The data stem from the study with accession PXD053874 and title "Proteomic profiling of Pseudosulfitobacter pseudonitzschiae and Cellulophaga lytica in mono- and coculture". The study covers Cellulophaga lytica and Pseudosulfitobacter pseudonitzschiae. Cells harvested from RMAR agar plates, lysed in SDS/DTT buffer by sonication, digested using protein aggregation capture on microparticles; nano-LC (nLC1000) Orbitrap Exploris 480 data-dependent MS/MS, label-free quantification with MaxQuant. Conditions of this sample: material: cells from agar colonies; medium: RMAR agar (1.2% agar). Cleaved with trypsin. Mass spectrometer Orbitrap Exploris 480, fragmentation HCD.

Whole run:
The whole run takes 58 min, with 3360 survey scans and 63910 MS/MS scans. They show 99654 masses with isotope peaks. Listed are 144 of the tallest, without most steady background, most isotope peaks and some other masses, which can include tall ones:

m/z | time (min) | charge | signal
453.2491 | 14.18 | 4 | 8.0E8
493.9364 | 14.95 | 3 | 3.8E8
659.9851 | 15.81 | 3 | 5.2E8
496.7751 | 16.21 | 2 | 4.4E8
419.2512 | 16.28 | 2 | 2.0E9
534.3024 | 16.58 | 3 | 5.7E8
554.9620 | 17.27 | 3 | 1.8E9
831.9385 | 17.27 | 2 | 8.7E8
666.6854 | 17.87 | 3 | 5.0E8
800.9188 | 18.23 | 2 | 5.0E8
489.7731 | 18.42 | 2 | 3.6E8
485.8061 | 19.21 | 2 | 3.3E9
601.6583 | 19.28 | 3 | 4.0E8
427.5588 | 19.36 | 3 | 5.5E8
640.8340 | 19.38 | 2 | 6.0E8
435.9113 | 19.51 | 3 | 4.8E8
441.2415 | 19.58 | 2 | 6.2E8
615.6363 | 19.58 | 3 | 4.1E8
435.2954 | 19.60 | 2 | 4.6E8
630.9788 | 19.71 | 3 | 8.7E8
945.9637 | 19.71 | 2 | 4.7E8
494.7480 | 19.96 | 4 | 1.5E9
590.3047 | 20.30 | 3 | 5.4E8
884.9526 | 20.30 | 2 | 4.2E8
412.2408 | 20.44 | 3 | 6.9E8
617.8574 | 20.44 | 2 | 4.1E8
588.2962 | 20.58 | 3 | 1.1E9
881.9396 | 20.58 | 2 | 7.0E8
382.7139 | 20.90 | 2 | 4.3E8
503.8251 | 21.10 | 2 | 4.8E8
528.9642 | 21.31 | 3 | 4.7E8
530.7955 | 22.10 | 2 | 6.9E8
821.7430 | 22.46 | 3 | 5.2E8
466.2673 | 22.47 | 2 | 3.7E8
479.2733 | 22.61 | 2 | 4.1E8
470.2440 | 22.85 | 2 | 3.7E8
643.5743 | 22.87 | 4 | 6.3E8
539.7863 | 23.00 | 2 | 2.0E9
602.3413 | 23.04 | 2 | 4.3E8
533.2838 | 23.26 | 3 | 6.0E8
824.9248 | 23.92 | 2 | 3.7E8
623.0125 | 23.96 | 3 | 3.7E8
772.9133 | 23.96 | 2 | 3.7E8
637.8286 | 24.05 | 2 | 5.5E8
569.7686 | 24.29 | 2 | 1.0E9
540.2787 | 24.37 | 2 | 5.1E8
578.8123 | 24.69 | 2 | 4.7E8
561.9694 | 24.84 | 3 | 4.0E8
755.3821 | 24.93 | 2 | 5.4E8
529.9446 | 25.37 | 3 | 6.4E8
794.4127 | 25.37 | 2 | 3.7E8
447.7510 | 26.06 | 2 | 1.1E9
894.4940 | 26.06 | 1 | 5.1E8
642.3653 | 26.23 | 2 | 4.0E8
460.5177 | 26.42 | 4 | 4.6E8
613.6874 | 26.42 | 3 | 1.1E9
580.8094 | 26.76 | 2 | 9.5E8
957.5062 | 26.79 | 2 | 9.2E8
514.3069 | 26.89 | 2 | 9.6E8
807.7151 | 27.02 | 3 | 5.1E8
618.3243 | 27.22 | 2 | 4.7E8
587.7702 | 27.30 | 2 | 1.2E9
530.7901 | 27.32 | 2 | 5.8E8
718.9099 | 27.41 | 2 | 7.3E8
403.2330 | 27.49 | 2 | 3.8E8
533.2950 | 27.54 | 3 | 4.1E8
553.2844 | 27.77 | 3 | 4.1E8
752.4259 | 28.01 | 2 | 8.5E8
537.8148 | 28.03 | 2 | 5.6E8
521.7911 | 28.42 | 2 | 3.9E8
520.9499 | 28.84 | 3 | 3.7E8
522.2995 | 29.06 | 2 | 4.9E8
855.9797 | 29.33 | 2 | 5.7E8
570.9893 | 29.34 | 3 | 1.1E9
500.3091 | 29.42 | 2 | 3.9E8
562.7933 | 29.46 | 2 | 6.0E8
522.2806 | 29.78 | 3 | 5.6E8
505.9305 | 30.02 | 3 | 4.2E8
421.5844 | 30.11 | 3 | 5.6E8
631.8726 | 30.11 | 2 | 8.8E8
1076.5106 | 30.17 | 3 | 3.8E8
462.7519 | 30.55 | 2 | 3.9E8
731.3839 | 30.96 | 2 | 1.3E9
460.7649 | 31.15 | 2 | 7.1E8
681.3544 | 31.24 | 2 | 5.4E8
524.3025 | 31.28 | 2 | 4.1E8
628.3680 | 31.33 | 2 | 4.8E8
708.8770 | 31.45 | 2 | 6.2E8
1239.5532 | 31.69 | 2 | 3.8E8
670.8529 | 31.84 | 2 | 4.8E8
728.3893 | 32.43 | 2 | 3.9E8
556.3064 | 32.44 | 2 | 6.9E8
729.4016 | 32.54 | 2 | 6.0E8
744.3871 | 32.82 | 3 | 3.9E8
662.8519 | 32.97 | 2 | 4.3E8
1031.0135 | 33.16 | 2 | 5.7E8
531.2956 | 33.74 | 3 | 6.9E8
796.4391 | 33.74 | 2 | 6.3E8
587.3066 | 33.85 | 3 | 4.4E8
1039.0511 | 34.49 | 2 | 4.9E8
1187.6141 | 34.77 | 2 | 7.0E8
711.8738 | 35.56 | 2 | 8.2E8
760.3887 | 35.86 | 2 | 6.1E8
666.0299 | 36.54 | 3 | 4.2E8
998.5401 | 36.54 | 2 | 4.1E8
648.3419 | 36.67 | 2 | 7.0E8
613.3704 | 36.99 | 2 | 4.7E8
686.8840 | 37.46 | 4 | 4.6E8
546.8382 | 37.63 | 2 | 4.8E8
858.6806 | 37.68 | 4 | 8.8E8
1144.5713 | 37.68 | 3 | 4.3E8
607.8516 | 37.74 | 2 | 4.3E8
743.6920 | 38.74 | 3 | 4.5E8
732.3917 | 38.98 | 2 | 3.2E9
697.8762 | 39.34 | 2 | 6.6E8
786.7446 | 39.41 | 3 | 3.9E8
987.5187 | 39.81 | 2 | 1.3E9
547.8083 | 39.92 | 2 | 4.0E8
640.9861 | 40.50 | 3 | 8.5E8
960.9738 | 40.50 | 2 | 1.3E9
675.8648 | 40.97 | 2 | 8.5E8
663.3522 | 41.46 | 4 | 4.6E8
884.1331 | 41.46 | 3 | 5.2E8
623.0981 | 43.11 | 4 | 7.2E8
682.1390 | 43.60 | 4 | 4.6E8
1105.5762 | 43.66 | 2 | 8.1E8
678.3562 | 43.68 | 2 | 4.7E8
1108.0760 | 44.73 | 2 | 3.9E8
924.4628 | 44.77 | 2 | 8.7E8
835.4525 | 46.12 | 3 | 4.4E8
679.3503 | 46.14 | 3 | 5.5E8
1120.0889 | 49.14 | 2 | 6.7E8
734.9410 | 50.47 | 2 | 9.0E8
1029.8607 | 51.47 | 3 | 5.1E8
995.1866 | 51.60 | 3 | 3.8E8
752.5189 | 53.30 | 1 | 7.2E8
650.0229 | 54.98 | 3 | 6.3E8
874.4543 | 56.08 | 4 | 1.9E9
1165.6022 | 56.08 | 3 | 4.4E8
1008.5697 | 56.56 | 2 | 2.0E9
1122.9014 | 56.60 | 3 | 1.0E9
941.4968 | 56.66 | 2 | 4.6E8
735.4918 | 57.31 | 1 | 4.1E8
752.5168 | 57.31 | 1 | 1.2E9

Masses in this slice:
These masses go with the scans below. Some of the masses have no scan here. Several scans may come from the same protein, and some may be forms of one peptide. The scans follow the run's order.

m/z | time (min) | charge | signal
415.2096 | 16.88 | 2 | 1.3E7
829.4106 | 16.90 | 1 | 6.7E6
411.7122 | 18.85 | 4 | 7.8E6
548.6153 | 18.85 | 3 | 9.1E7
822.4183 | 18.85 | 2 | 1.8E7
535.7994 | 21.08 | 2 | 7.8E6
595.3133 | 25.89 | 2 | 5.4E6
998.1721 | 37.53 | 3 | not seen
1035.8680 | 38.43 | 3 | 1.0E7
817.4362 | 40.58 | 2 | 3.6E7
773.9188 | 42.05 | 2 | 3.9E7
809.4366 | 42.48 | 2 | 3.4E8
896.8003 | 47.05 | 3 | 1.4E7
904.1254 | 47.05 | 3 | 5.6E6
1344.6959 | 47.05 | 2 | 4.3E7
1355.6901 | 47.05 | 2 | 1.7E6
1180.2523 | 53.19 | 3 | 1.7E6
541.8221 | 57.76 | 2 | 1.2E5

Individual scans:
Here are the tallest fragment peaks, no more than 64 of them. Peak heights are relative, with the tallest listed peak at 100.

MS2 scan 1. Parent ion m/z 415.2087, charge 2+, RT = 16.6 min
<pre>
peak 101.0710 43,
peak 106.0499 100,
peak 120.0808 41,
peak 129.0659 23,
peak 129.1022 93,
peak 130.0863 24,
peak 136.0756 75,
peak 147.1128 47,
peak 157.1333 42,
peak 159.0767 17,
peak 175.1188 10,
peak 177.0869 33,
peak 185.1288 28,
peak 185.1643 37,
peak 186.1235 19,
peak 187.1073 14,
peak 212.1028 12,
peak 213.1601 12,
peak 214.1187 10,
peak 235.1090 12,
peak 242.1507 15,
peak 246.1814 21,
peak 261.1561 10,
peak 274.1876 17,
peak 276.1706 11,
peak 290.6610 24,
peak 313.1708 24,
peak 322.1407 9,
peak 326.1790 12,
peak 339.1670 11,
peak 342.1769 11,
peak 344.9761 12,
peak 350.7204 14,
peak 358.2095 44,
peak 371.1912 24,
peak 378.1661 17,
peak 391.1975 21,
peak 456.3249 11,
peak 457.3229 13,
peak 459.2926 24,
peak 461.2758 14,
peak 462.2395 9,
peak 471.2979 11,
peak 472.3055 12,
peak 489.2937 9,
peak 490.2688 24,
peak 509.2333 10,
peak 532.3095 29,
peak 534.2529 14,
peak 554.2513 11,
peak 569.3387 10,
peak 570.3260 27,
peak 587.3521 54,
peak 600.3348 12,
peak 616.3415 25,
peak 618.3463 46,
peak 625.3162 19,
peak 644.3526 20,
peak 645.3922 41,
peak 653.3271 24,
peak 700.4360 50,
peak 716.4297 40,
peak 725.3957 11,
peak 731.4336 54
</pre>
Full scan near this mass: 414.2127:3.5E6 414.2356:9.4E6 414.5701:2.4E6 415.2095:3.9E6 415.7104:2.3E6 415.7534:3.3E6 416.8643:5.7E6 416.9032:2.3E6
Peak identities: 106.0499 = y1, 177.0869 = y2, 554.2513 = y5, 276.1706 = b2, 391.1975 = b3, 490.2688 = b4, 653.3271 = b5, 159.0767 = y2-H2O, 322.1407 = y3-H2O, 378.1661 = int(DVY), 120.0808 = immonium F, 136.0756 = immonium Y
First choice: FKDVYAS
Match confidence: 95%
Could also be: none found

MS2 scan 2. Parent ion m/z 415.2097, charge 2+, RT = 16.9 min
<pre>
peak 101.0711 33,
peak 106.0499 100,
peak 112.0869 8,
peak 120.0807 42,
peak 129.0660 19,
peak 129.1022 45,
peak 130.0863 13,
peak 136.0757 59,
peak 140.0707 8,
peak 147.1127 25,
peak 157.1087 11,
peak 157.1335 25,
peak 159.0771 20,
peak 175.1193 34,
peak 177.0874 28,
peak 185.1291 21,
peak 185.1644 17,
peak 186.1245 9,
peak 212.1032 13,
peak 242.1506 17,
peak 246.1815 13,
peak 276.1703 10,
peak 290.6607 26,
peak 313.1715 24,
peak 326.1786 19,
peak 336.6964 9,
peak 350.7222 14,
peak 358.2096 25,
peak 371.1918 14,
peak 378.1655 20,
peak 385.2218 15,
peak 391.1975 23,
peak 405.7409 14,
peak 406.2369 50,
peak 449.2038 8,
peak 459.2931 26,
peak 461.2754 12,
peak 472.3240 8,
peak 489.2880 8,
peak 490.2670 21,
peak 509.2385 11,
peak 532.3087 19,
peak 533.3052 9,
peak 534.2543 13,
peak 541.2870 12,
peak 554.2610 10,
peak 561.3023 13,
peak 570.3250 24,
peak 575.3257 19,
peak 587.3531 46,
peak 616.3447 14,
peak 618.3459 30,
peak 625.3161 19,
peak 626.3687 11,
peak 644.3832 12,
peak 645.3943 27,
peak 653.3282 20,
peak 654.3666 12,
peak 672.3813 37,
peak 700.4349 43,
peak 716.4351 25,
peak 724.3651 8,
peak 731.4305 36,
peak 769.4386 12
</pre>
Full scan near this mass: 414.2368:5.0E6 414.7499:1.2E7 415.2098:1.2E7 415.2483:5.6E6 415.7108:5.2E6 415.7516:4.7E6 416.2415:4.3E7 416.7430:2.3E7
Same precursor as scan 1 and at about the same time. The peaks in common include that scan's b2, b3, b4, b5, y1 and y2.
Peak identities: 106.0499 = y1, 177.0874 = y2, 276.1703 = b2, 391.1975 = b3, 490.2670 = b4, 653.3282 = b5, 724.3651 = b6, 159.0771 = y2-H2O, 378.1655 = int(DVY), 449.2038 = int(DVYA), 120.0807 = immonium F, 136.0757 = immonium Y
First choice: FKDVYAS
Match confidence: 95%
Could also be: none found

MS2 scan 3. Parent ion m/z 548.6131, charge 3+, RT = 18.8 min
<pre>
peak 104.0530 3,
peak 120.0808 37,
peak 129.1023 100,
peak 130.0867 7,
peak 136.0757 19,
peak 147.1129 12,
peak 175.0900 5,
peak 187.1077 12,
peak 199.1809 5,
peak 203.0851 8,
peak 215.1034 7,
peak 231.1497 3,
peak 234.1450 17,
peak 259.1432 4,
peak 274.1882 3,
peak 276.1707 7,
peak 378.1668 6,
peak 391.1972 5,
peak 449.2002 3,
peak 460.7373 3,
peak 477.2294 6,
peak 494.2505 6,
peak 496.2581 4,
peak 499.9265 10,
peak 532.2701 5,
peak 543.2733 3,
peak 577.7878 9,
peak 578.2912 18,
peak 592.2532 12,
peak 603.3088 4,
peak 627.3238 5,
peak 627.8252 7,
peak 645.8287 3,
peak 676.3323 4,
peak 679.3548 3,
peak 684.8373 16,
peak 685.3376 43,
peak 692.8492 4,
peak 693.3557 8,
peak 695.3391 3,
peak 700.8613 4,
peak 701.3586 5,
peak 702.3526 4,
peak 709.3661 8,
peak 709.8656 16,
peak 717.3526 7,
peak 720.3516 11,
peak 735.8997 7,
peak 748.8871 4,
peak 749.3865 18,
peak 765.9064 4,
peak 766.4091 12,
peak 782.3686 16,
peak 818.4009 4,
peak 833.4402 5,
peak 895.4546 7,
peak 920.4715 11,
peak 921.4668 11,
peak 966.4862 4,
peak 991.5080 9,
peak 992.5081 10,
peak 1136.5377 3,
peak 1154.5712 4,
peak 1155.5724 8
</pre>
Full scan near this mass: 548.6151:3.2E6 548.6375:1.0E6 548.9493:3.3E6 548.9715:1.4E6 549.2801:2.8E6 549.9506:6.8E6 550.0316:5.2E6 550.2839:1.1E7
Compared with scan 2, the neutral mass is about 814.41 Da heavier. The peaks in common include that scan's b2 and b3. Moved by the same mass: scan 2's y1 to 920.4715 (y8 here), y2 to 991.5080 (y9 here).
Peak identities: 147.1129 = y1, 234.1450 = y2, 477.2294 = y4, 592.2532 = y5, 720.3516 = y6, 833.4402 = y7, 920.4715 = y8, 460.7373 = y8²⁺, 991.5080 = y9, 496.2581 = y9²⁺, 1154.5712 = y10, 577.7878 = y10²⁺, 627.3238 = y11²⁺, 684.8373 = y12²⁺, 748.8871 = y13²⁺, 276.1707 = b2, 391.1972 = b3, 129.1023 = y1-H2O, 130.0867 = y1-NH3, 259.1432 = b2-NH3, 378.1668 = int(DVY), 449.2002 = int(DVYA), 120.0808 = immonium F, 136.0757 = immonium Y, 627.8252 = y11²⁺ 13C, 921.4668 = y8 13C, 992.5081 = y9 13C
First choice: FKDVYASLKDNESK
Match confidence: 99%
Could also be: none found

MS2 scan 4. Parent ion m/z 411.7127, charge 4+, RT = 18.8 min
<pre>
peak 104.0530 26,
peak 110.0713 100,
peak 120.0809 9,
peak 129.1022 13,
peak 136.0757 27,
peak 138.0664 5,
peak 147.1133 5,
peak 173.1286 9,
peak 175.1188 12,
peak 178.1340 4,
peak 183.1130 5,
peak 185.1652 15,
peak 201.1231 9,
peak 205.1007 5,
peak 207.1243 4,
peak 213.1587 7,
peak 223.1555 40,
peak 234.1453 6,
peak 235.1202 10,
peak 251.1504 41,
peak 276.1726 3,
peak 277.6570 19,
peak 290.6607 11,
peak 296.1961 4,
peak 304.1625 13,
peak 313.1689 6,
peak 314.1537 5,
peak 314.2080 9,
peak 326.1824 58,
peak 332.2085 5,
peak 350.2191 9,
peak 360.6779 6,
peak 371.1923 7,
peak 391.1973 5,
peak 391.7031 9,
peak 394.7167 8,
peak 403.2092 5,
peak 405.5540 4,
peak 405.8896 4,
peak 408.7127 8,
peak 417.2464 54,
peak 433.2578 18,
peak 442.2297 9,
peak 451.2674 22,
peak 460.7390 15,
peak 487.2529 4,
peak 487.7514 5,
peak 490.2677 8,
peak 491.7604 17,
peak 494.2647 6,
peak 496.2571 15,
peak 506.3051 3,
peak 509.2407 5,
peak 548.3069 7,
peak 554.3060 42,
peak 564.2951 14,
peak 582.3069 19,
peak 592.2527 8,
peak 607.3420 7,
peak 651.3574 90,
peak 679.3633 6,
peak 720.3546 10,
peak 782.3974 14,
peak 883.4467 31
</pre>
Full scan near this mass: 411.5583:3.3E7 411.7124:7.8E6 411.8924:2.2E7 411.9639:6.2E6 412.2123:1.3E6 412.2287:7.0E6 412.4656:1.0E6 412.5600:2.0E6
Same neutral mass as scan 3, in a different charge state and at about the same time. Recurring here: that scan's b2, b3, y1, y2, y5, y6, y8²⁺ and y9²⁺.
Peak identities: 147.1133 = y1, 234.1453 = y2, 592.2527 = y5, 720.3546 = y6, 360.6779 = y6²⁺, 460.7390 = y8²⁺, 496.2571 = y9²⁺, 276.1726 = b2, 391.1973 = b3, 490.2677 = b4, 129.1022 = y1-H2O, 408.7127 = y7-NH3²⁺, 487.2529 = y9-H2O²⁺, 120.0809 = immonium F, 136.0757 = immonium Y, 487.7514 = y9-H2O²⁺ 13C
First choice: FKDVYASLKDNESK
Match confidence: 90%
Could also be: none found
Likely co-fragmented peptide: HLVTMPHIER (3+), giving 175.1188 = y1, 251.1504 = b2, 304.1625 = y2, 350.2191 = b3, 417.2464 = y3, 451.2674 = b4, 554.3060 = y4, 582.3069 = b5, 651.3574 = y5, 679.3633 = b6, 782.3974 = y6, 883.4467 = y7

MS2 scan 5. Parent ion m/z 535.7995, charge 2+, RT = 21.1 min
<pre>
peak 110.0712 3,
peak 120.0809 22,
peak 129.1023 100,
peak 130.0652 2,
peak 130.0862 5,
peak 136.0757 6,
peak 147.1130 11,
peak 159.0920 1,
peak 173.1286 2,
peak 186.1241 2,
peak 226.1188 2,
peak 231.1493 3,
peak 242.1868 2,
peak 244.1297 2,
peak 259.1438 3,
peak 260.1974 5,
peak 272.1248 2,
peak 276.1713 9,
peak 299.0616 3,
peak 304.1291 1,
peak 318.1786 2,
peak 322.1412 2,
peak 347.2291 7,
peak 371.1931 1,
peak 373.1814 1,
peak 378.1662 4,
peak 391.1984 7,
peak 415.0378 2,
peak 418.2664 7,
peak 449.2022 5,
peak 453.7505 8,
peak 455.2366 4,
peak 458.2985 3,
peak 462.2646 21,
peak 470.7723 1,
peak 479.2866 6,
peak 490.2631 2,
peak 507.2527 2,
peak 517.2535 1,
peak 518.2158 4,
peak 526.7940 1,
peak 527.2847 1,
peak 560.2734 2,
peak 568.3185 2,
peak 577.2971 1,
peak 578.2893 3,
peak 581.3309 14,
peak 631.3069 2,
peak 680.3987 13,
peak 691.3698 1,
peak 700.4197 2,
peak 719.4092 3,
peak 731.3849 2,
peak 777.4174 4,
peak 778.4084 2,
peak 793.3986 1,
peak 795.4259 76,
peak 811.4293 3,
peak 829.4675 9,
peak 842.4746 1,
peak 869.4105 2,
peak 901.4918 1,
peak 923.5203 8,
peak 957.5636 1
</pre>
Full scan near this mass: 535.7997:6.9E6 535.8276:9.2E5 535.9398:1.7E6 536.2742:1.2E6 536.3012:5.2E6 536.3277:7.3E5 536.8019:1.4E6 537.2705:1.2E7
Relative to scan 2, the neutral mass is about 241.18 Da heavier. Recurring here: that scan's b2, b3 and b4. Moved by the same mass: that scan's y1 to 347.2291 (y3 here), y2 to 418.2664 (y4 here).
Peak identities: 147.1130 = y1, 260.1974 = y2, 347.2291 = y3, 418.2664 = y4, 581.3309 = y5, 680.3987 = y6, 795.4259 = y7, 923.5203 = y8, 462.2646 = y8²⁺, 276.1713 = b2, 391.1984 = b3, 490.2631 = b4, 129.1023 = y1-H2O, 130.0862 = y1-NH3, 242.1868 = y2-H2O, 777.4174 = y7-H2O, 453.7505 = y8-NH3²⁺, 259.1438 = b2-NH3, 526.7940 = p-H2O²⁺, 527.2847 = p-NH3²⁺, 244.1297 = int(KD), 304.1291 = int(YAS-H2O), 322.1412 = int(YAS), 378.1662 = int(DVY), 449.2022 = int(DVYA), 120.0809 = immonium F, 136.0757 = immonium Y
First choice: FKDVYASLK
Match confidence: 99%
Could also be: none found
Likely co-fragmented peptide: SGFSIAGSTSR (2+), giving 507.2527 = y5, 578.2893 = y6, 691.3698 = y7, 778.4084 = y8

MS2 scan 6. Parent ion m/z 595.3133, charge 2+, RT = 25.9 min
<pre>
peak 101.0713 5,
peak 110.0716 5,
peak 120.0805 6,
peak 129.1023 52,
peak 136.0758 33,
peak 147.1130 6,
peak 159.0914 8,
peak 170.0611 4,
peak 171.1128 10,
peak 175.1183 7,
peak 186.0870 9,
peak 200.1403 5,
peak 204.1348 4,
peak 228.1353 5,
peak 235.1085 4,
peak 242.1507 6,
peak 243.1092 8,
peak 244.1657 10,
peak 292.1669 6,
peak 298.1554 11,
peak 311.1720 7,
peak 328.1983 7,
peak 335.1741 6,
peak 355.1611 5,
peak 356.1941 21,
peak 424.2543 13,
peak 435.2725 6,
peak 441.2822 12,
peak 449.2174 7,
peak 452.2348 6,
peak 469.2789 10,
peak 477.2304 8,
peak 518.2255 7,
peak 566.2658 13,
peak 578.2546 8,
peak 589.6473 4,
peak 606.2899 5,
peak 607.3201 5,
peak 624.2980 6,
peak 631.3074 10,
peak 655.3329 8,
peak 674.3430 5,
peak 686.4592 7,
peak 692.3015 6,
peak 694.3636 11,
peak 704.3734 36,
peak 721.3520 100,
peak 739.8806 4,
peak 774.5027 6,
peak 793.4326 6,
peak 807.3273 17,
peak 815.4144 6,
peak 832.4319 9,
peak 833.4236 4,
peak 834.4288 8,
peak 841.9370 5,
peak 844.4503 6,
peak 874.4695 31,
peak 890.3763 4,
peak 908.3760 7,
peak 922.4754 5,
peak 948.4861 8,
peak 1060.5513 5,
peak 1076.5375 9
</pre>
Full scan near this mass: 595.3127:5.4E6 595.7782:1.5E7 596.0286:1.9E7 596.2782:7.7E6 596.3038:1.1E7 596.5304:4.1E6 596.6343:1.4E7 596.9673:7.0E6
Peak identities: 147.1130 = y1, 477.2304 = y4, 624.2980 = y5, 721.3520 = y6, 834.4288 = y7, 948.4861 = y8, 1076.5375 = y10, 171.1128 = b2, 242.1507 = b3, 356.1941 = b4, 469.2789 = b5, 129.1023 = y1-H2O, 606.2899 = y5-H2O, 328.1983 = a4, 441.2822 = a5, 243.1092 = int(GAN), 120.0805 = immonium F
First choice: LGANIPFSNEK
Match confidence: 99%
Could also be: none found
Likely co-fragmented peptide: RYEENDTYGEYKQPGDLFR (4+), giving 175.1183 = y1, 435.2725 = y3, 449.2174 = b3, 578.2546 = b4, 607.3201 = y5, 692.3015 = b5, 704.3734 = y6, 807.3273 = b6, 832.4319 = y7, 908.3760 = b7

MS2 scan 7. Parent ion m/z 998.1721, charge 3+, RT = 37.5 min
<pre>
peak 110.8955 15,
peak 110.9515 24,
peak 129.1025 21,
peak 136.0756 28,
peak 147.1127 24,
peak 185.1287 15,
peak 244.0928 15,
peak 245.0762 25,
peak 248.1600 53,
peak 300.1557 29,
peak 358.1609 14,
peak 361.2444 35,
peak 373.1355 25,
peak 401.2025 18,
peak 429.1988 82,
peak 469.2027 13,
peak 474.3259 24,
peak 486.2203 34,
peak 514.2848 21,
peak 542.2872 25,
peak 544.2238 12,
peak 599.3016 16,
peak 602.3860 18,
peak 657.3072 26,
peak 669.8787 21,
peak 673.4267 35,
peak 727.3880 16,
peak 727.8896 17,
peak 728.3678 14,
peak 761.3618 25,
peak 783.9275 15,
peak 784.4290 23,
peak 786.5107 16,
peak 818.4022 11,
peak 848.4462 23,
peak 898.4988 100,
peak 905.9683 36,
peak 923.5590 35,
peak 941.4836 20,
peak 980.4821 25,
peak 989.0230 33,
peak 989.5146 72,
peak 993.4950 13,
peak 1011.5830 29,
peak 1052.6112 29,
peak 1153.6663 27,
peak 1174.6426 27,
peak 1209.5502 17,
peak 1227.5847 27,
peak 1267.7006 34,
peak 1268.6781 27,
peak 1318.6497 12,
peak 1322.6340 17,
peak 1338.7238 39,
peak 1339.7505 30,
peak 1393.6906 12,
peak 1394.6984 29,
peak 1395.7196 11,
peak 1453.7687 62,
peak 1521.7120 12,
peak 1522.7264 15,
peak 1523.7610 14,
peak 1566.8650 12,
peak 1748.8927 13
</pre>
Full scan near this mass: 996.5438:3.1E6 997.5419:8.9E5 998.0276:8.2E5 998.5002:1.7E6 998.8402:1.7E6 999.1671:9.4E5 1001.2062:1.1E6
Peak identities: 147.1127 = y1, 898.4988 = y8, 1011.5830 = y9, 1174.6426 = y10, 1523.7610 = y13, 244.0928 = b2, 373.1355 = b3, 486.2203 = b4, 599.3016 = b5, 129.1025 = y1-H2O, 300.1557 = int(IEG), 469.2027 = int(PNQE), 136.0756 = immonium Y
First choice: NEELINAQGSSVNIEGYYLPNQEVLAK
Match confidence: 90%
Could also be: none found

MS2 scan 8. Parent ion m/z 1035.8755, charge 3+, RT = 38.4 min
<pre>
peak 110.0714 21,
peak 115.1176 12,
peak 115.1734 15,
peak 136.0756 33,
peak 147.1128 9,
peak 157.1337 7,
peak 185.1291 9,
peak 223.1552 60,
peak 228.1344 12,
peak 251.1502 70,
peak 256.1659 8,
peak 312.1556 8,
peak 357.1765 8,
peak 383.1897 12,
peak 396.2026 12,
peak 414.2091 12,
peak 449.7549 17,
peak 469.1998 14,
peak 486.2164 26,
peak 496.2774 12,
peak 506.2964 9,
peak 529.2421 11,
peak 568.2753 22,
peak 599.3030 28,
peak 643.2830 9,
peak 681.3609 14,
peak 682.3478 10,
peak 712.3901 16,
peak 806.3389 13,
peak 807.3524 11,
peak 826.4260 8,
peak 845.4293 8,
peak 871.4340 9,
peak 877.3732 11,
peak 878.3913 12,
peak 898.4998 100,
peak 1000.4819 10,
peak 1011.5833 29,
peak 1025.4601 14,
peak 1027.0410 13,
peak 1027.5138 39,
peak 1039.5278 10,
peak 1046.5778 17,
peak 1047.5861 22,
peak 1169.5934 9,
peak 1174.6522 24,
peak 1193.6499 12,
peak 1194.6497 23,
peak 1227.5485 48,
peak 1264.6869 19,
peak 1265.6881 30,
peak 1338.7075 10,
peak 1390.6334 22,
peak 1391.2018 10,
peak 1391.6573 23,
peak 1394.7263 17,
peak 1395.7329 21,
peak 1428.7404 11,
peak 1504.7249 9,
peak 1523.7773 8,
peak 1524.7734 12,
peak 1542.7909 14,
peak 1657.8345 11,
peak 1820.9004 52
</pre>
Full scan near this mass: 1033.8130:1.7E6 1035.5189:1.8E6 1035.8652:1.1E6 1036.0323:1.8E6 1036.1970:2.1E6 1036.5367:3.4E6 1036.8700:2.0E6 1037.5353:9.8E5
Compared with scan 7, the neutral mass is about 113.11 Da heavier. Recurring here: scan 7's y1, y8, y9, y10 and y13.
Peak identities: 147.1128 = y1, 898.4998 = y8, 449.7549 = y8²⁺, 1011.5833 = y9, 506.2964 = y9²⁺, 1174.6522 = y10, 1394.7263 = y12, 1523.7773 = y13, 228.1344 = b2, 357.1765 = b3, 486.2164 = b4, 599.3030 = b5, 712.3901 = b6, 826.4260 = b7, 1169.5934 = b11, 568.2753 = int(PNQEV), 681.3609 = int(PNQEVL), 136.0756 = immonium Y, 1395.7329 = y12 13C, 1524.7734 = y13 13C
First choice: INEELINAQGSSVNIEGYYLPNQEVLAK
Match confidence: 90%
Could also be: none found

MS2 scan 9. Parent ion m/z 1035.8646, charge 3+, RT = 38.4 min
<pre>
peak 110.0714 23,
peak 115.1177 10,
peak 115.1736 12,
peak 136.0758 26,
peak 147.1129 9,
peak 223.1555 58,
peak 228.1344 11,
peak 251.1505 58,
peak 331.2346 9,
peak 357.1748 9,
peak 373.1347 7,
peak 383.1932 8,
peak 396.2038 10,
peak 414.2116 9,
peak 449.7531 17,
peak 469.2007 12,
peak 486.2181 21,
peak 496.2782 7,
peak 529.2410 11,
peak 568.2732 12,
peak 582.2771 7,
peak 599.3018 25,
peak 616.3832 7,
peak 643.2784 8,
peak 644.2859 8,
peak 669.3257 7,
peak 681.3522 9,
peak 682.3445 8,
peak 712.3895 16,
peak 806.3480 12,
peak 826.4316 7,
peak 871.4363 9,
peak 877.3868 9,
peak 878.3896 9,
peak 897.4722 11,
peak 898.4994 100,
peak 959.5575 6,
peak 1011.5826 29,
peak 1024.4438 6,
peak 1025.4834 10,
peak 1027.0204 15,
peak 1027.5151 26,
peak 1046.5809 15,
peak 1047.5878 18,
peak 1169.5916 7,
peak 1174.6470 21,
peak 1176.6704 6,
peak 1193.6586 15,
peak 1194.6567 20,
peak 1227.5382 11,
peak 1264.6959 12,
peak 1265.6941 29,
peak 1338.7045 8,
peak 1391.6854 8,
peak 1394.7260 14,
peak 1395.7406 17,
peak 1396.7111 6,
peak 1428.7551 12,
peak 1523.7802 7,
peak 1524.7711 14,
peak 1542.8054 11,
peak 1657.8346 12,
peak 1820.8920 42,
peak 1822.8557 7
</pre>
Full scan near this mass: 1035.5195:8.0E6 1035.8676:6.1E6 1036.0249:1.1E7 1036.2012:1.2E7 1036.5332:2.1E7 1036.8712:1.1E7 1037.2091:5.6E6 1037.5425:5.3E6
The same precursor as scan 8 and at about the same time. The peaks in common include that scan's b11, y1, y8, y8²⁺, y9, y10, y12 and y13.
Peak identities: 147.1129 = y1, 331.2346 = y3, 898.4994 = y8, 449.7531 = y8²⁺, 1011.5826 = y9, 1174.6470 = y10, 1394.7260 = y12, 1523.7802 = y13, 228.1344 = b2, 357.1748 = b3, 486.2181 = b4, 599.3018 = b5, 712.3895 = b6, 826.4316 = b7, 897.4722 = b8, 1169.5916 = b11, 582.2771 = b5-NH3, 373.1347 = int(NEE), 469.2007 = int(PNQE), 568.2732 = int(PNQEV), 681.3522 = int(PNQEVL), 136.0758 = immonium Y, 1395.7406 = y12 13C
First choice: INEELINAQGSSVNIEGYYLPNQEVLAK
Match confidence: 99%
Could also be: none found
Likely co-fragmented peptide: HIYDNYAFSTEILAASVR (2+), giving 251.1505 = b2, 414.2116 = b3, 529.2410 = b4, 806.3480 = b6, 877.3868 = b7, 959.5575 = y9, 1046.5809 = y10, 1193.6586 = y11, 1264.6959 = y12

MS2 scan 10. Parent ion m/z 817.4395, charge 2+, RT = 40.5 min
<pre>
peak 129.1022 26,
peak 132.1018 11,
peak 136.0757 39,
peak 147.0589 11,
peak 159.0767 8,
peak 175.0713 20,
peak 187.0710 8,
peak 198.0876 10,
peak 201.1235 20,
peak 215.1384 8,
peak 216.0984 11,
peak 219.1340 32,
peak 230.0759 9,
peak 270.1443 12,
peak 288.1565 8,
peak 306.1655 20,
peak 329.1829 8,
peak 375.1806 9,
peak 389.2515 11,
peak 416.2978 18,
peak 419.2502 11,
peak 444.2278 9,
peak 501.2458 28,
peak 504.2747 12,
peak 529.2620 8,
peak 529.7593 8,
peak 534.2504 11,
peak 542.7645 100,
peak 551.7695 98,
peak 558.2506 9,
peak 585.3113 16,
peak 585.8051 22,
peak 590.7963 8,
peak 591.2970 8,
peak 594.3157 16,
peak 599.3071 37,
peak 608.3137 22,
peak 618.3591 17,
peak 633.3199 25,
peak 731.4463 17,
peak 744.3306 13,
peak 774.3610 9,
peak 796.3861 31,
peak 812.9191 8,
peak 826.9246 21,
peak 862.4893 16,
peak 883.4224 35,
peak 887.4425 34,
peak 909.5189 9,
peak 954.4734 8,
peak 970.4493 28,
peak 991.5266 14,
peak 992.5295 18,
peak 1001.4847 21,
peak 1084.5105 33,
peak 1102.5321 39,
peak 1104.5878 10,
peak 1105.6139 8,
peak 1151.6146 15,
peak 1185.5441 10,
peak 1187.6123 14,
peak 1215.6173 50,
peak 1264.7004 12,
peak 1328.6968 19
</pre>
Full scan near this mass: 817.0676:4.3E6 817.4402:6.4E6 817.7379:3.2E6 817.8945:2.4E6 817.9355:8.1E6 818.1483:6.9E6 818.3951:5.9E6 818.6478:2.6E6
Peak identities: 132.1018 = y1, 219.1340 = y2, 306.1655 = y3, 419.2502 = y4, 375.1806 = b3, 774.3610 = b7, 887.4425 = b8, 444.2278 = b8²⁺, 1001.4847 = b9, 501.2458 = b9²⁺, 1102.5321 = b10, 551.7695 = b10²⁺, 1215.6173 = b11, 608.3137 = b11²⁺, 1328.6968 = b12, 201.1235 = y2-H2O, 288.1565 = y3-H2O, 542.7645 = b10-H2O²⁺, 1151.6146 = b11-CH4SO, 599.3071 = b11-H2O²⁺, 1264.7004 = b12-CH4SO, 175.0713 = int(SS), 198.0876 = int(NT-H2O), 215.1384 = int(TL), 216.0984 = int(NT), 329.1829 = int(NTL)
First choice: AM[Oxidation]RPSNTLNTIISSI
Match confidence: 90%
Could also be: none found

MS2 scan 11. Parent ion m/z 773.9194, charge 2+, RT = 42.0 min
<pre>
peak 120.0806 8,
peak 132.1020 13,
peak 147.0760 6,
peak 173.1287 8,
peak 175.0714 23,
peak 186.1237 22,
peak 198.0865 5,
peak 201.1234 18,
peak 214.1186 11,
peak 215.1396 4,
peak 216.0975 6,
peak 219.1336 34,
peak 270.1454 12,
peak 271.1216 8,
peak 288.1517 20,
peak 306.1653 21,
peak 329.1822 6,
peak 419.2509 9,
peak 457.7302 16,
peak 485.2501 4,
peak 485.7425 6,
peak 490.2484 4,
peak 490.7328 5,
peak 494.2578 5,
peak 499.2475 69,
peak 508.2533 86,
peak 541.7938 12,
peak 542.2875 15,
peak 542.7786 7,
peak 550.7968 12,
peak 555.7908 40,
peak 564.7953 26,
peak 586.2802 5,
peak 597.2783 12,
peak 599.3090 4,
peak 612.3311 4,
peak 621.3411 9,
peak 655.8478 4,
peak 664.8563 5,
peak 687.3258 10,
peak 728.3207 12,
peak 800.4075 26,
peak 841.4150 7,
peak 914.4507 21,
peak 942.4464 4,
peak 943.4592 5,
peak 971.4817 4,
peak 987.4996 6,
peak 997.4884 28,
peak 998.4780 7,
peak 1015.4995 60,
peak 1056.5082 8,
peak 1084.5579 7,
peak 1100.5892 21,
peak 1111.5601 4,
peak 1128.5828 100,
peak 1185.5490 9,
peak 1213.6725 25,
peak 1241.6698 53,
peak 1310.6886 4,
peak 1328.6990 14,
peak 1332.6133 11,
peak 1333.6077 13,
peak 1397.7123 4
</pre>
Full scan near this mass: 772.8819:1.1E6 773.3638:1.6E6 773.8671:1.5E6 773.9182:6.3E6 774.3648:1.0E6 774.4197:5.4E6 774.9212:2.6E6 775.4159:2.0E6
Against scan 10, the neutral mass is about 87.04 Da lighter. The peaks in common include scan 10's y1, y2, y3 and y4. Moved by the same mass, divided by the ion's charge: that scan's b7 to 687.3258 (b6 here), b8 to 800.4075 (b7 here), b9 to 914.4507 (b8 here), b9²⁺ to 457.7302 (b8²⁺ here), b10 to 1015.4995 (b9 here).
Peak identities: 132.1020 = y1, 219.1336 = y2, 306.1653 = y3, 419.2509 = y4, 288.1517 = b2, 586.2802 = b5, 687.3258 = b6, 800.4075 = b7, 914.4507 = b8, 457.7302 = b8²⁺, 1015.4995 = b9, 508.2533 = b9²⁺, 1128.5828 = b10, 564.7953 = b10²⁺, 1241.6698 = b11, 621.3411 = b11²⁺, 1328.6990 = b12, 664.8563 = b12²⁺, 201.1234 = y2-H2O, 271.1216 = b2-NH3, 997.4884 = b9-H2O, 998.4780 = b9-NH3, 499.2475 = b9-H2O²⁺, 1111.5601 = b10-NH3, 555.7908 = b10-H2O²⁺, 612.3311 = b11-H2O²⁺, 1310.6886 = b12-H2O, 655.8478 = b12-H2O²⁺, 1397.7123 = b13-H2O, 987.4996 = a9, 1100.5892 = a10, 1213.6725 = a11, 147.0760 = int(SS-CO), 175.0714 = int(SS), 198.0865 = int(NT-H2O), 215.1396 = int(TL), 216.0975 = int(NT), 329.1822 = int(NTL)
First choice: MRPSNTLNTIISSI
Match confidence: 99%
Could also be: none found

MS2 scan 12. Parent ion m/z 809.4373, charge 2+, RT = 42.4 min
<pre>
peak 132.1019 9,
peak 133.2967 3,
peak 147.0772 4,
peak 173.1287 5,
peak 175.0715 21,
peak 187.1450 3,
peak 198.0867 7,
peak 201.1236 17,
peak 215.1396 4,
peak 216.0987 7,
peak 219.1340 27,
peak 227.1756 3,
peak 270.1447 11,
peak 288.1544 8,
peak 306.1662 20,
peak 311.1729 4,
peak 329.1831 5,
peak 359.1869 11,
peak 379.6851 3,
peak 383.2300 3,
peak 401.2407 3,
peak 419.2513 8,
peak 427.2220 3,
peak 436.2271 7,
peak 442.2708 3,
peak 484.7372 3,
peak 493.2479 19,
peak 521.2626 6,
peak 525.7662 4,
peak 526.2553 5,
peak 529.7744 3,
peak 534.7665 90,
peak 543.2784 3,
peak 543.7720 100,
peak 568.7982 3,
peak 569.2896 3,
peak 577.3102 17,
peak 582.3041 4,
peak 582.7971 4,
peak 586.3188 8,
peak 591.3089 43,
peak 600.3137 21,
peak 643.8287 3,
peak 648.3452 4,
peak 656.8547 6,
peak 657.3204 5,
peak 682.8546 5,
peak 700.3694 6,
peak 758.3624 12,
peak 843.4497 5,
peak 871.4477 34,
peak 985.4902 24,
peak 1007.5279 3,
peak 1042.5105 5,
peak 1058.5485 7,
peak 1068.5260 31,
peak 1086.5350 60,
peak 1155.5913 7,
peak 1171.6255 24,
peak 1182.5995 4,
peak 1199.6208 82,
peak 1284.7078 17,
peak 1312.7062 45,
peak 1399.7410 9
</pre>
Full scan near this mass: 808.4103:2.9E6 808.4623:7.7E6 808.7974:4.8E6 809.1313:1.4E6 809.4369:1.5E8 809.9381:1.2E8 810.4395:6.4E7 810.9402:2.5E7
Against scan 10, the neutral mass is about 16.00 Da lighter. Shared peaks include that scan's y1, y2, y3 and y4. Moved by the same mass, divided by the ion's charge: scan 10's b7 to 758.3624, b8 to 871.4477, b8²⁺ to 436.2271, b9 to 985.4902, b9²⁺ to 493.2479.
Peak identities: 132.1019 = y1, 219.1340 = y2, 306.1662 = y3, 419.2513 = y4, 359.1869 = b3, 657.3204 = b6, 758.3624 = b7, 379.6851 = b7²⁺, 871.4477 = b8, 436.2271 = b8²⁺, 985.4902 = b9, 493.2479 = b9²⁺, 1086.5350 = b10, 543.7720 = b10²⁺, 1199.6208 = b11, 600.3137 = b11²⁺, 1312.7062 = b12, 656.8547 = b12²⁺, 1399.7410 = b13, 700.3694 = b13²⁺, 201.1236 = y2-H2O, 288.1544 = y3-H2O, 401.2407 = y4-H2O, 427.2220 = b8-H2O²⁺, 484.7372 = b9-NH3²⁺, 1068.5260 = b10-H2O, 534.7665 = b10-H2O²⁺, 1182.5995 = b11-NH3, 591.3089 = b11-H2O²⁺, 648.3452 = b12-NH3²⁺, 843.4497 = a8, 1058.5485 = a10, 1171.6255 = a11, 1284.7078 = a12, 147.0772 = int(SS-CO), 175.0715 = int(SS), 187.1450 = int(TL-CO), 198.0867 = int(NT-H2O), 215.1396 = int(TL), 216.0987 = int(NT), 227.1756 = int(II), 311.1729 = int(NTL-H2O), 329.1831 = int(NTL)
First choice: AMRPSNTLNTIISSI
Match confidence: 99%
Could also be: none found

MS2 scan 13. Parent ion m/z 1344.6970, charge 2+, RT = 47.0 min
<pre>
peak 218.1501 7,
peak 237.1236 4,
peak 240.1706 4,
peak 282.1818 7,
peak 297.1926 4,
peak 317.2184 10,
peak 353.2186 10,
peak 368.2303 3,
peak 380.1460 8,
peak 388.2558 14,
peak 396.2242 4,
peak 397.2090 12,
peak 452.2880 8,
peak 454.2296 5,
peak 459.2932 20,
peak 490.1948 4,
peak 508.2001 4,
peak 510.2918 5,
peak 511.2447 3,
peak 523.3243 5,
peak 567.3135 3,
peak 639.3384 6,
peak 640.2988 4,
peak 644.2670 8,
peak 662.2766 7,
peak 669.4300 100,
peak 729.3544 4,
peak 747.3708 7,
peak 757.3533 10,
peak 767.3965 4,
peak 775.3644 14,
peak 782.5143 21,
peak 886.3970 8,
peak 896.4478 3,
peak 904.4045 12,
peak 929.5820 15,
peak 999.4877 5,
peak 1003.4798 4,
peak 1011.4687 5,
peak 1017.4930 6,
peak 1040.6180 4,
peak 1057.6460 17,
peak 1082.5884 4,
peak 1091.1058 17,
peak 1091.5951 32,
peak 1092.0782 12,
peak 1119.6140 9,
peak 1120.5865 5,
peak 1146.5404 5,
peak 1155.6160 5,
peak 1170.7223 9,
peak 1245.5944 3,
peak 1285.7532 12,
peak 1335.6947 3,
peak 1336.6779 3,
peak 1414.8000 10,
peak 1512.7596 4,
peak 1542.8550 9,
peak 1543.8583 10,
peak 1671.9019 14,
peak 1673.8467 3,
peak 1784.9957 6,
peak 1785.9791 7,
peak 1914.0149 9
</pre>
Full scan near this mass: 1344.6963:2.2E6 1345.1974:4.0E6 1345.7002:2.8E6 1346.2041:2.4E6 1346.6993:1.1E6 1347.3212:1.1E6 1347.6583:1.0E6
Peak identities: 218.1501 = y2, 317.2184 = y3, 388.2558 = y4, 459.2932 = y5, 669.4300 = y7, 782.5143 = y8, 929.5820 = y9, 1057.6460 = y10, 1170.7223 = y11, 1285.7532 = y12, 1414.8000 = y13, 1542.8550 = y14, 1671.9019 = y15, 1784.9957 = y16, 1914.0149 = y17, 1091.1058 = y20²⁺, 1119.6140 = y21²⁺, 380.1460 = b3, 508.2001 = b5, 662.2766 = b7, 775.3644 = b8, 904.4045 = b9, 1017.4930 = b10, 1146.5404 = b11, 1040.6180 = y10-NH3, 1082.5884 = y20-NH3²⁺, 490.1948 = b5-H2O, 644.2670 = b7-H2O, 757.3533 = b8-H2O, 886.3970 = b9-H2O, 999.4877 = b10-H2O, 237.1236 = a2, 747.3708 = a8, 1335.6947 = p-H2O²⁺, 282.1818 = int(PIA), 353.2186 = int(PIAA), 397.2090 = int(PGIE), 452.2880 = int(PIAAV), 510.2918 = int(PGIEI), 523.3243 = int(PIAAVA), 639.3384 = int(PGIEIE), 1543.8583 = y14 13C
First choice: TYDAGPGIEIEQEDIQFLPIAAVAK
Match confidence: 99%
Could also be: none found

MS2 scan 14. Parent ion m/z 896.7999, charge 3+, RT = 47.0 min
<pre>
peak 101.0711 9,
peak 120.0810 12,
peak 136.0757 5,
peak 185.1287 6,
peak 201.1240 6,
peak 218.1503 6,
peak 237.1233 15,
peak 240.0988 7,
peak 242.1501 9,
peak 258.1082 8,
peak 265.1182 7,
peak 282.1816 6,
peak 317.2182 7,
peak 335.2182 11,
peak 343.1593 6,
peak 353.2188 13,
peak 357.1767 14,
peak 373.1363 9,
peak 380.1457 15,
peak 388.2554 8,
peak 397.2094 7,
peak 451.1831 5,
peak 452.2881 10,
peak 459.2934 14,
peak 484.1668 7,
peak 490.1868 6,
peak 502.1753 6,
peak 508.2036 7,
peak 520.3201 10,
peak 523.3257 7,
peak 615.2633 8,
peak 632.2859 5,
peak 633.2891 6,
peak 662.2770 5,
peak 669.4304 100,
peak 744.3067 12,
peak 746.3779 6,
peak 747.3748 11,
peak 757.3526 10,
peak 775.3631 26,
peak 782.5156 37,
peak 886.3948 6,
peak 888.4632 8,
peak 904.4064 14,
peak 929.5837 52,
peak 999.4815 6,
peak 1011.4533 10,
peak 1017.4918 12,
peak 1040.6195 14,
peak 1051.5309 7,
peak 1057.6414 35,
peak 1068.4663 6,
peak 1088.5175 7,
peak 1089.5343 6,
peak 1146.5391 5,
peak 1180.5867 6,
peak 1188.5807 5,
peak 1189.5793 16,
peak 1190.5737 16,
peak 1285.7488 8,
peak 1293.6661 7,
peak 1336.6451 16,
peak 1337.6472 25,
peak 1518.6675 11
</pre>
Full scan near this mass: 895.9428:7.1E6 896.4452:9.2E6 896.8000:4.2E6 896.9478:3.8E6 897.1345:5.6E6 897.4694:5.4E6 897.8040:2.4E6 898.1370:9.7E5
Same neutral mass as scan 13, in a different charge state and at about the same time. The peaks in common include that scan's y3, y4, y5, y7, y8, y9, y10 and y12.
Peak identities: 218.1503 = y2, 317.2182 = y3, 388.2554 = y4, 459.2934 = y5, 669.4304 = y7, 335.2182 = y7²⁺, 782.5156 = y8, 929.5837 = y9, 1057.6414 = y10, 1285.7488 = y12, 265.1182 = b2, 380.1457 = b3, 451.1831 = b4, 508.2036 = b5, 662.2770 = b7, 775.3631 = b8, 904.4064 = b9, 1017.4918 = b10, 1146.5391 = b11, 1518.6675 = b14, 201.1240 = y2-NH3, 1040.6195 = y10-NH3, 757.3526 = b8-H2O, 886.3948 = b9-H2O, 999.4815 = b10-H2O, 237.1233 = a2, 240.0988 = int(EQ-H2O), 258.1082 = int(EQ), 282.1816 = int(PIA), 353.2188 = int(PIAA), 373.1363 = int(QED), 397.2094 = int(PGIE), 452.2881 = int(PIAAV), 502.1753 = int(EQED), 523.3257 = int(PIAAVA), 101.0711 = immonium Q, 120.0810 = immonium F, 136.0757 = immonium Y
First choice: TYDAGPGIEIEQEDIQFLPIAAVAK
Match confidence: 99%
Could also be: none found
Likely co-fragmented peptide: IAGDVFTNDIIYYMR (2+), giving 185.1287 = b2, 242.1501 = b3, 357.1767 = b4, 632.2859 = y4, 1188.5807 = y9

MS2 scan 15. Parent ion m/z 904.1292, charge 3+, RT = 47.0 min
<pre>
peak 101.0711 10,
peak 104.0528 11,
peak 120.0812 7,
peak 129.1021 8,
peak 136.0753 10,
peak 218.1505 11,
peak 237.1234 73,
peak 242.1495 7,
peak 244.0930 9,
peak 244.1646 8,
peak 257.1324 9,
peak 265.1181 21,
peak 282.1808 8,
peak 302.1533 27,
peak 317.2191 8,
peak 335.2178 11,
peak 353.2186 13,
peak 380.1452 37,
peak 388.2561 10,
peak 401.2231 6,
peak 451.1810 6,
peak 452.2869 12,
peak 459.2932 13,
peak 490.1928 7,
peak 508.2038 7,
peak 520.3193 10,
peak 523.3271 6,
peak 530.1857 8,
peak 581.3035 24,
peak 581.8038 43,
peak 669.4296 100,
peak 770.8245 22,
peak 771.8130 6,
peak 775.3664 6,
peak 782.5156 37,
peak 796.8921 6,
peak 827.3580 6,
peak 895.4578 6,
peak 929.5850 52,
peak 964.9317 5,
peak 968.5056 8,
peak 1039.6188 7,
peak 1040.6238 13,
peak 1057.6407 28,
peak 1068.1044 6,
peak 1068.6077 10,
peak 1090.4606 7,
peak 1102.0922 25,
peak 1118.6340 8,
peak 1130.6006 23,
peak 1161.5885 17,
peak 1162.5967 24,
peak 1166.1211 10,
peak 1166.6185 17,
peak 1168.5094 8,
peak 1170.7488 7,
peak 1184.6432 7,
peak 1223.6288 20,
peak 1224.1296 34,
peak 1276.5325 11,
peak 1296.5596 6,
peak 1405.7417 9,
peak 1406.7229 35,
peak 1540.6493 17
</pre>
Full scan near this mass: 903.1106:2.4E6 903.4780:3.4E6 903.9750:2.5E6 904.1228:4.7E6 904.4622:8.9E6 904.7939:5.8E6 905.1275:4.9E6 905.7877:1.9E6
Relative to scan 13, this peptide measures about 21.99 Da heavier. The peaks in common include scan 13's y2, y3, y4, y5, y7, y8, y9 and y10. Moved by the same mass, divided by the ion's charge: scan 13's b11 to 1168.5094, y20²⁺ to 1102.0922, y21²⁺ to 1130.6006.
Peak identities: 218.1505 = y2, 317.2191 = y3, 388.2561 = y4, 459.2932 = y5, 669.4296 = y7, 335.2178 = y7²⁺, 782.5156 = y8, 929.5850 = y9, 1057.6407 = y10, 968.5056 = y17²⁺, 1102.0922 = y20²⁺, 1130.6006 = y21²⁺, 1166.1211 = y22²⁺, 1223.6288 = y23²⁺, 265.1181 = b2, 380.1452 = b3, 451.1810 = b4, 508.2038 = b5, 775.3664 = b8, 1168.5094 = b11, 1296.5596 = b12, 1540.6493 = b14, 129.1021 = y1-H2O, 1040.6238 = y10-NH3, 490.1928 = b5-H2O, 237.1234 = a2, 242.1495 = int(IQ), 244.0930 = int(DAG), 282.1808 = int(PIA), 353.2186 = int(PIAA), 452.2869 = int(PIAAV), 523.3271 = int(PIAAVA), 101.0711 = immonium Q, 120.0812 = immonium F, 136.0753 = immonium Y, 1166.6185 = y22²⁺ 13C, 1224.1296 = y23²⁺ 13C
First choice: TYDAGPGIEIEQEDIQFLPIAAVAK with a sodium ion in place of a proton (+21.982 Da); the site is not settled
Match confidence: 90%
Could also be: none found

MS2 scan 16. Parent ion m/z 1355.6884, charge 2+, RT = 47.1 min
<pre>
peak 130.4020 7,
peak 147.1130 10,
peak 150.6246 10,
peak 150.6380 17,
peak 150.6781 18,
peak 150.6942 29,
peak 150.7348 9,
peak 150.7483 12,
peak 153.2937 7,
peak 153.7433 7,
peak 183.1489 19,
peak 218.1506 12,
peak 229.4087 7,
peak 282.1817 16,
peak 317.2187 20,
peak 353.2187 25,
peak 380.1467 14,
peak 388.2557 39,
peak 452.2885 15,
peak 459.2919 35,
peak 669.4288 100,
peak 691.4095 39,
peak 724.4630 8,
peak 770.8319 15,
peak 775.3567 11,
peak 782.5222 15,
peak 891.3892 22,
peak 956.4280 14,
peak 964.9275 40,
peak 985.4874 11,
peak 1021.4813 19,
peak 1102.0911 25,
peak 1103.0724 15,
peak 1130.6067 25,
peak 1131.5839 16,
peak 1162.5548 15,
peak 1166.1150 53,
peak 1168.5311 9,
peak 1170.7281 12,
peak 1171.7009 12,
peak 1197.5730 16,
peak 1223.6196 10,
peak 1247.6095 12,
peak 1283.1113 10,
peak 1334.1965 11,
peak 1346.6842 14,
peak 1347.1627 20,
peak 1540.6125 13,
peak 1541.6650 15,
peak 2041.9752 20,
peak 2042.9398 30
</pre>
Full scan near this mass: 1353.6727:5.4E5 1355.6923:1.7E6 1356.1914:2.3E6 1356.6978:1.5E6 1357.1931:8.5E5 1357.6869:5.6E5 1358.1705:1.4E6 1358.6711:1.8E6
Same neutral mass as scan 15, in a different charge state and at about the same time. A modification may sit on another residue here, which would move the fragments between the two sites. Shared peaks include scan 15's y4, y5, y7, y8, y20²⁺, y21²⁺, y22²⁺ and y23²⁺.
Peak identities: 147.1130 = y1, 218.1506 = y2, 317.2187 = y3, 388.2557 = y4, 459.2919 = y5, 669.4288 = y7, 782.5222 = y8, 1170.7281 = y11, 1102.0911 = y20²⁺, 1130.6067 = y21²⁺, 1166.1150 = y22²⁺, 1223.6196 = y23²⁺, 380.1467 = b3, 775.3567 = b8, 1168.5311 = b11, 1346.6842 = p-H2O²⁺, 1347.1627 = p-NH3²⁺, 282.1817 = int(PIA), 353.2187 = int(PIAA), 452.2885 = int(PIAAV)
First choice: TYDAGPGIEIEQEDIQFLPIAAVAK, carrying a sodium ion in place of a proton (+21.982 Da) at an undetermined site
Match confidence: 90%
Could also be: none found

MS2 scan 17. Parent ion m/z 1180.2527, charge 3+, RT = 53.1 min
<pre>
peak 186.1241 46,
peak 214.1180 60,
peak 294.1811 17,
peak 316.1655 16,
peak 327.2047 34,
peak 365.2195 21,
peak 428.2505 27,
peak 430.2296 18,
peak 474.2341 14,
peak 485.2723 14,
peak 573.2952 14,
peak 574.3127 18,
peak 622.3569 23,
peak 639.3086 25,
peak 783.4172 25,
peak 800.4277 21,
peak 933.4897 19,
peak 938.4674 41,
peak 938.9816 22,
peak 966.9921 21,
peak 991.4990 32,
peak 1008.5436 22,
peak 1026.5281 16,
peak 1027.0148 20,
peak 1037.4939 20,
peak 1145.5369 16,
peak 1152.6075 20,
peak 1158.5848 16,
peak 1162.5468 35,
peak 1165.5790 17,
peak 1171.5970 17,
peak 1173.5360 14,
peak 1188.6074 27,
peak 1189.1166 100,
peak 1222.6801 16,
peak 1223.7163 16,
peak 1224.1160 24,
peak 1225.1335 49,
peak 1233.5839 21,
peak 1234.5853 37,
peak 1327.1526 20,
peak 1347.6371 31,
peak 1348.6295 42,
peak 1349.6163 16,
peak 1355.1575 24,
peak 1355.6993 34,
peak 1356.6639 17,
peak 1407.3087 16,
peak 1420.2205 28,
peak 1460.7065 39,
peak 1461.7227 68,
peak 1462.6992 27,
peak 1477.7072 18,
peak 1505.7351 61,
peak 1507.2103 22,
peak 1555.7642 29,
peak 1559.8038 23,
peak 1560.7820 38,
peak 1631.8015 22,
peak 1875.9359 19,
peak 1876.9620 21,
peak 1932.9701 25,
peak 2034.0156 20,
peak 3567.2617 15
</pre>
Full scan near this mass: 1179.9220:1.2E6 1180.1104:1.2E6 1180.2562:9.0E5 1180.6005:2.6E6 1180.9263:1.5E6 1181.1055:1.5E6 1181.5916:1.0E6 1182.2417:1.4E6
Peak identities: no assignments
First choice: not identified
A peptide near this m/z would explain some peaks: NVITGPFAVLNADDFYGSLAFK (2+), giving 214.1180 = b2, 294.1811 = y2, 327.2047 = b3, 365.2195 = y3, 428.2505 = b4, 485.2723 = b5, 622.3569 = y6, 800.4277 = b8, 1162.5468 = y10, 1233.5839 = y11, 1460.7065 = y13

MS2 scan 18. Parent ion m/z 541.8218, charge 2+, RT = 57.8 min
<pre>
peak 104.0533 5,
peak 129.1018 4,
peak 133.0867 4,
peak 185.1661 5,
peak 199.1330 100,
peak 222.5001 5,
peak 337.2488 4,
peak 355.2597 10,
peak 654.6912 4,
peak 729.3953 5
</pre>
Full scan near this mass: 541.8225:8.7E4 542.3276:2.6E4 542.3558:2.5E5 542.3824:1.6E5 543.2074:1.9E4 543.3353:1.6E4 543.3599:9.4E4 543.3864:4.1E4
Peak identities: 729.3953 = y6
First choice: KPKQIDTPR
Match confidence: 60%
Could also be: none found

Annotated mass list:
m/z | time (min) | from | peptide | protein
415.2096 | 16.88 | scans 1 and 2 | FKDVYAS | Isocitrate dehydrogenase [NADP] (F0RFA8)
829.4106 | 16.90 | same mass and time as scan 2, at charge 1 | FKDVYAS | Isocitrate dehydrogenase [NADP] (F0RFA8)
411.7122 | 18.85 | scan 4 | FKDVYASLKDNESK | Isocitrate dehydrogenase [NADP] (F0RFA8)
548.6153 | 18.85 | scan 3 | FKDVYASLKDNESK | Isocitrate dehydrogenase [NADP] (F0RFA8)
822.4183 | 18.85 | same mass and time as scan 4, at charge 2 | FKDVYASLKDNESK | Isocitrate dehydrogenase [NADP] (F0RFA8)
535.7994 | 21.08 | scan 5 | FKDVYASLK | Isocitrate dehydrogenase [NADP] (F0RFA8)
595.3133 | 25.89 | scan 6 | LGANIPFSNEK | Putative membrane protein (F0RCN2)
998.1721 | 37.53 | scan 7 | NEELINAQGSSVNIEGYYLPNQEVLAK | Isocitrate dehydrogenase [NADP] (F0RFA8)
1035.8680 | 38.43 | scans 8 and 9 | INEELINAQGSSVNIEGYYLPNQEVLAK | Isocitrate dehydrogenase [NADP] (F0RFA8)
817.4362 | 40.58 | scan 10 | AM[Oxidation]RPSNTLNTIISSI | Isocitrate dehydrogenase [NADP] (F0RFA8)
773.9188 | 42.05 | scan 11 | MRPSNTLNTIISSI | Isocitrate dehydrogenase [NADP] (F0RFA8)
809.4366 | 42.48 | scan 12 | AMRPSNTLNTIISSI | Isocitrate dehydrogenase [NADP] (F0RFA8)
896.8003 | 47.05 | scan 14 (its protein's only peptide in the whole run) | TYDAGPGIEIEQEDIQFLPIAAVAK | Secreted protein (F0RGK7) (rests on one peptide)
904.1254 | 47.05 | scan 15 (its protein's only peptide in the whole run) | TYDAGPGIEIEQEDIQFLPIAAVAK with a sodium ion in place of a proton (+21.982 Da) (unlocalised) | Secreted protein (F0RGK7) (rests on one peptide)
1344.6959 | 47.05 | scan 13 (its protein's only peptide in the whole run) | TYDAGPGIEIEQEDIQFLPIAAVAK | Secreted protein (F0RGK7) (rests on one peptide)
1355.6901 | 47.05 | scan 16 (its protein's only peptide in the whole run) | TYDAGPGIEIEQEDIQFLPIAAVAK and a sodium ion in place of a proton (+21.982 Da), position not fixed by the fragments | Secreted protein (F0RGK7) (rests on one peptide)
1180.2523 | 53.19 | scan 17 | unknown | -
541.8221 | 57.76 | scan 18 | KPKQIDTPR (uncertain) | Putative membrane protein (F0RCN2), if the peptide is right

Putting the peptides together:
- Scans 1, 2, 3, 4, 5, 7, 8, 9, 10, 11 and 12: 7 peptides of Isocitrate dehydrogenase [NADP] (Celly_0015, F0RFA8). These scans cover residues 680-736 of its 736 residues.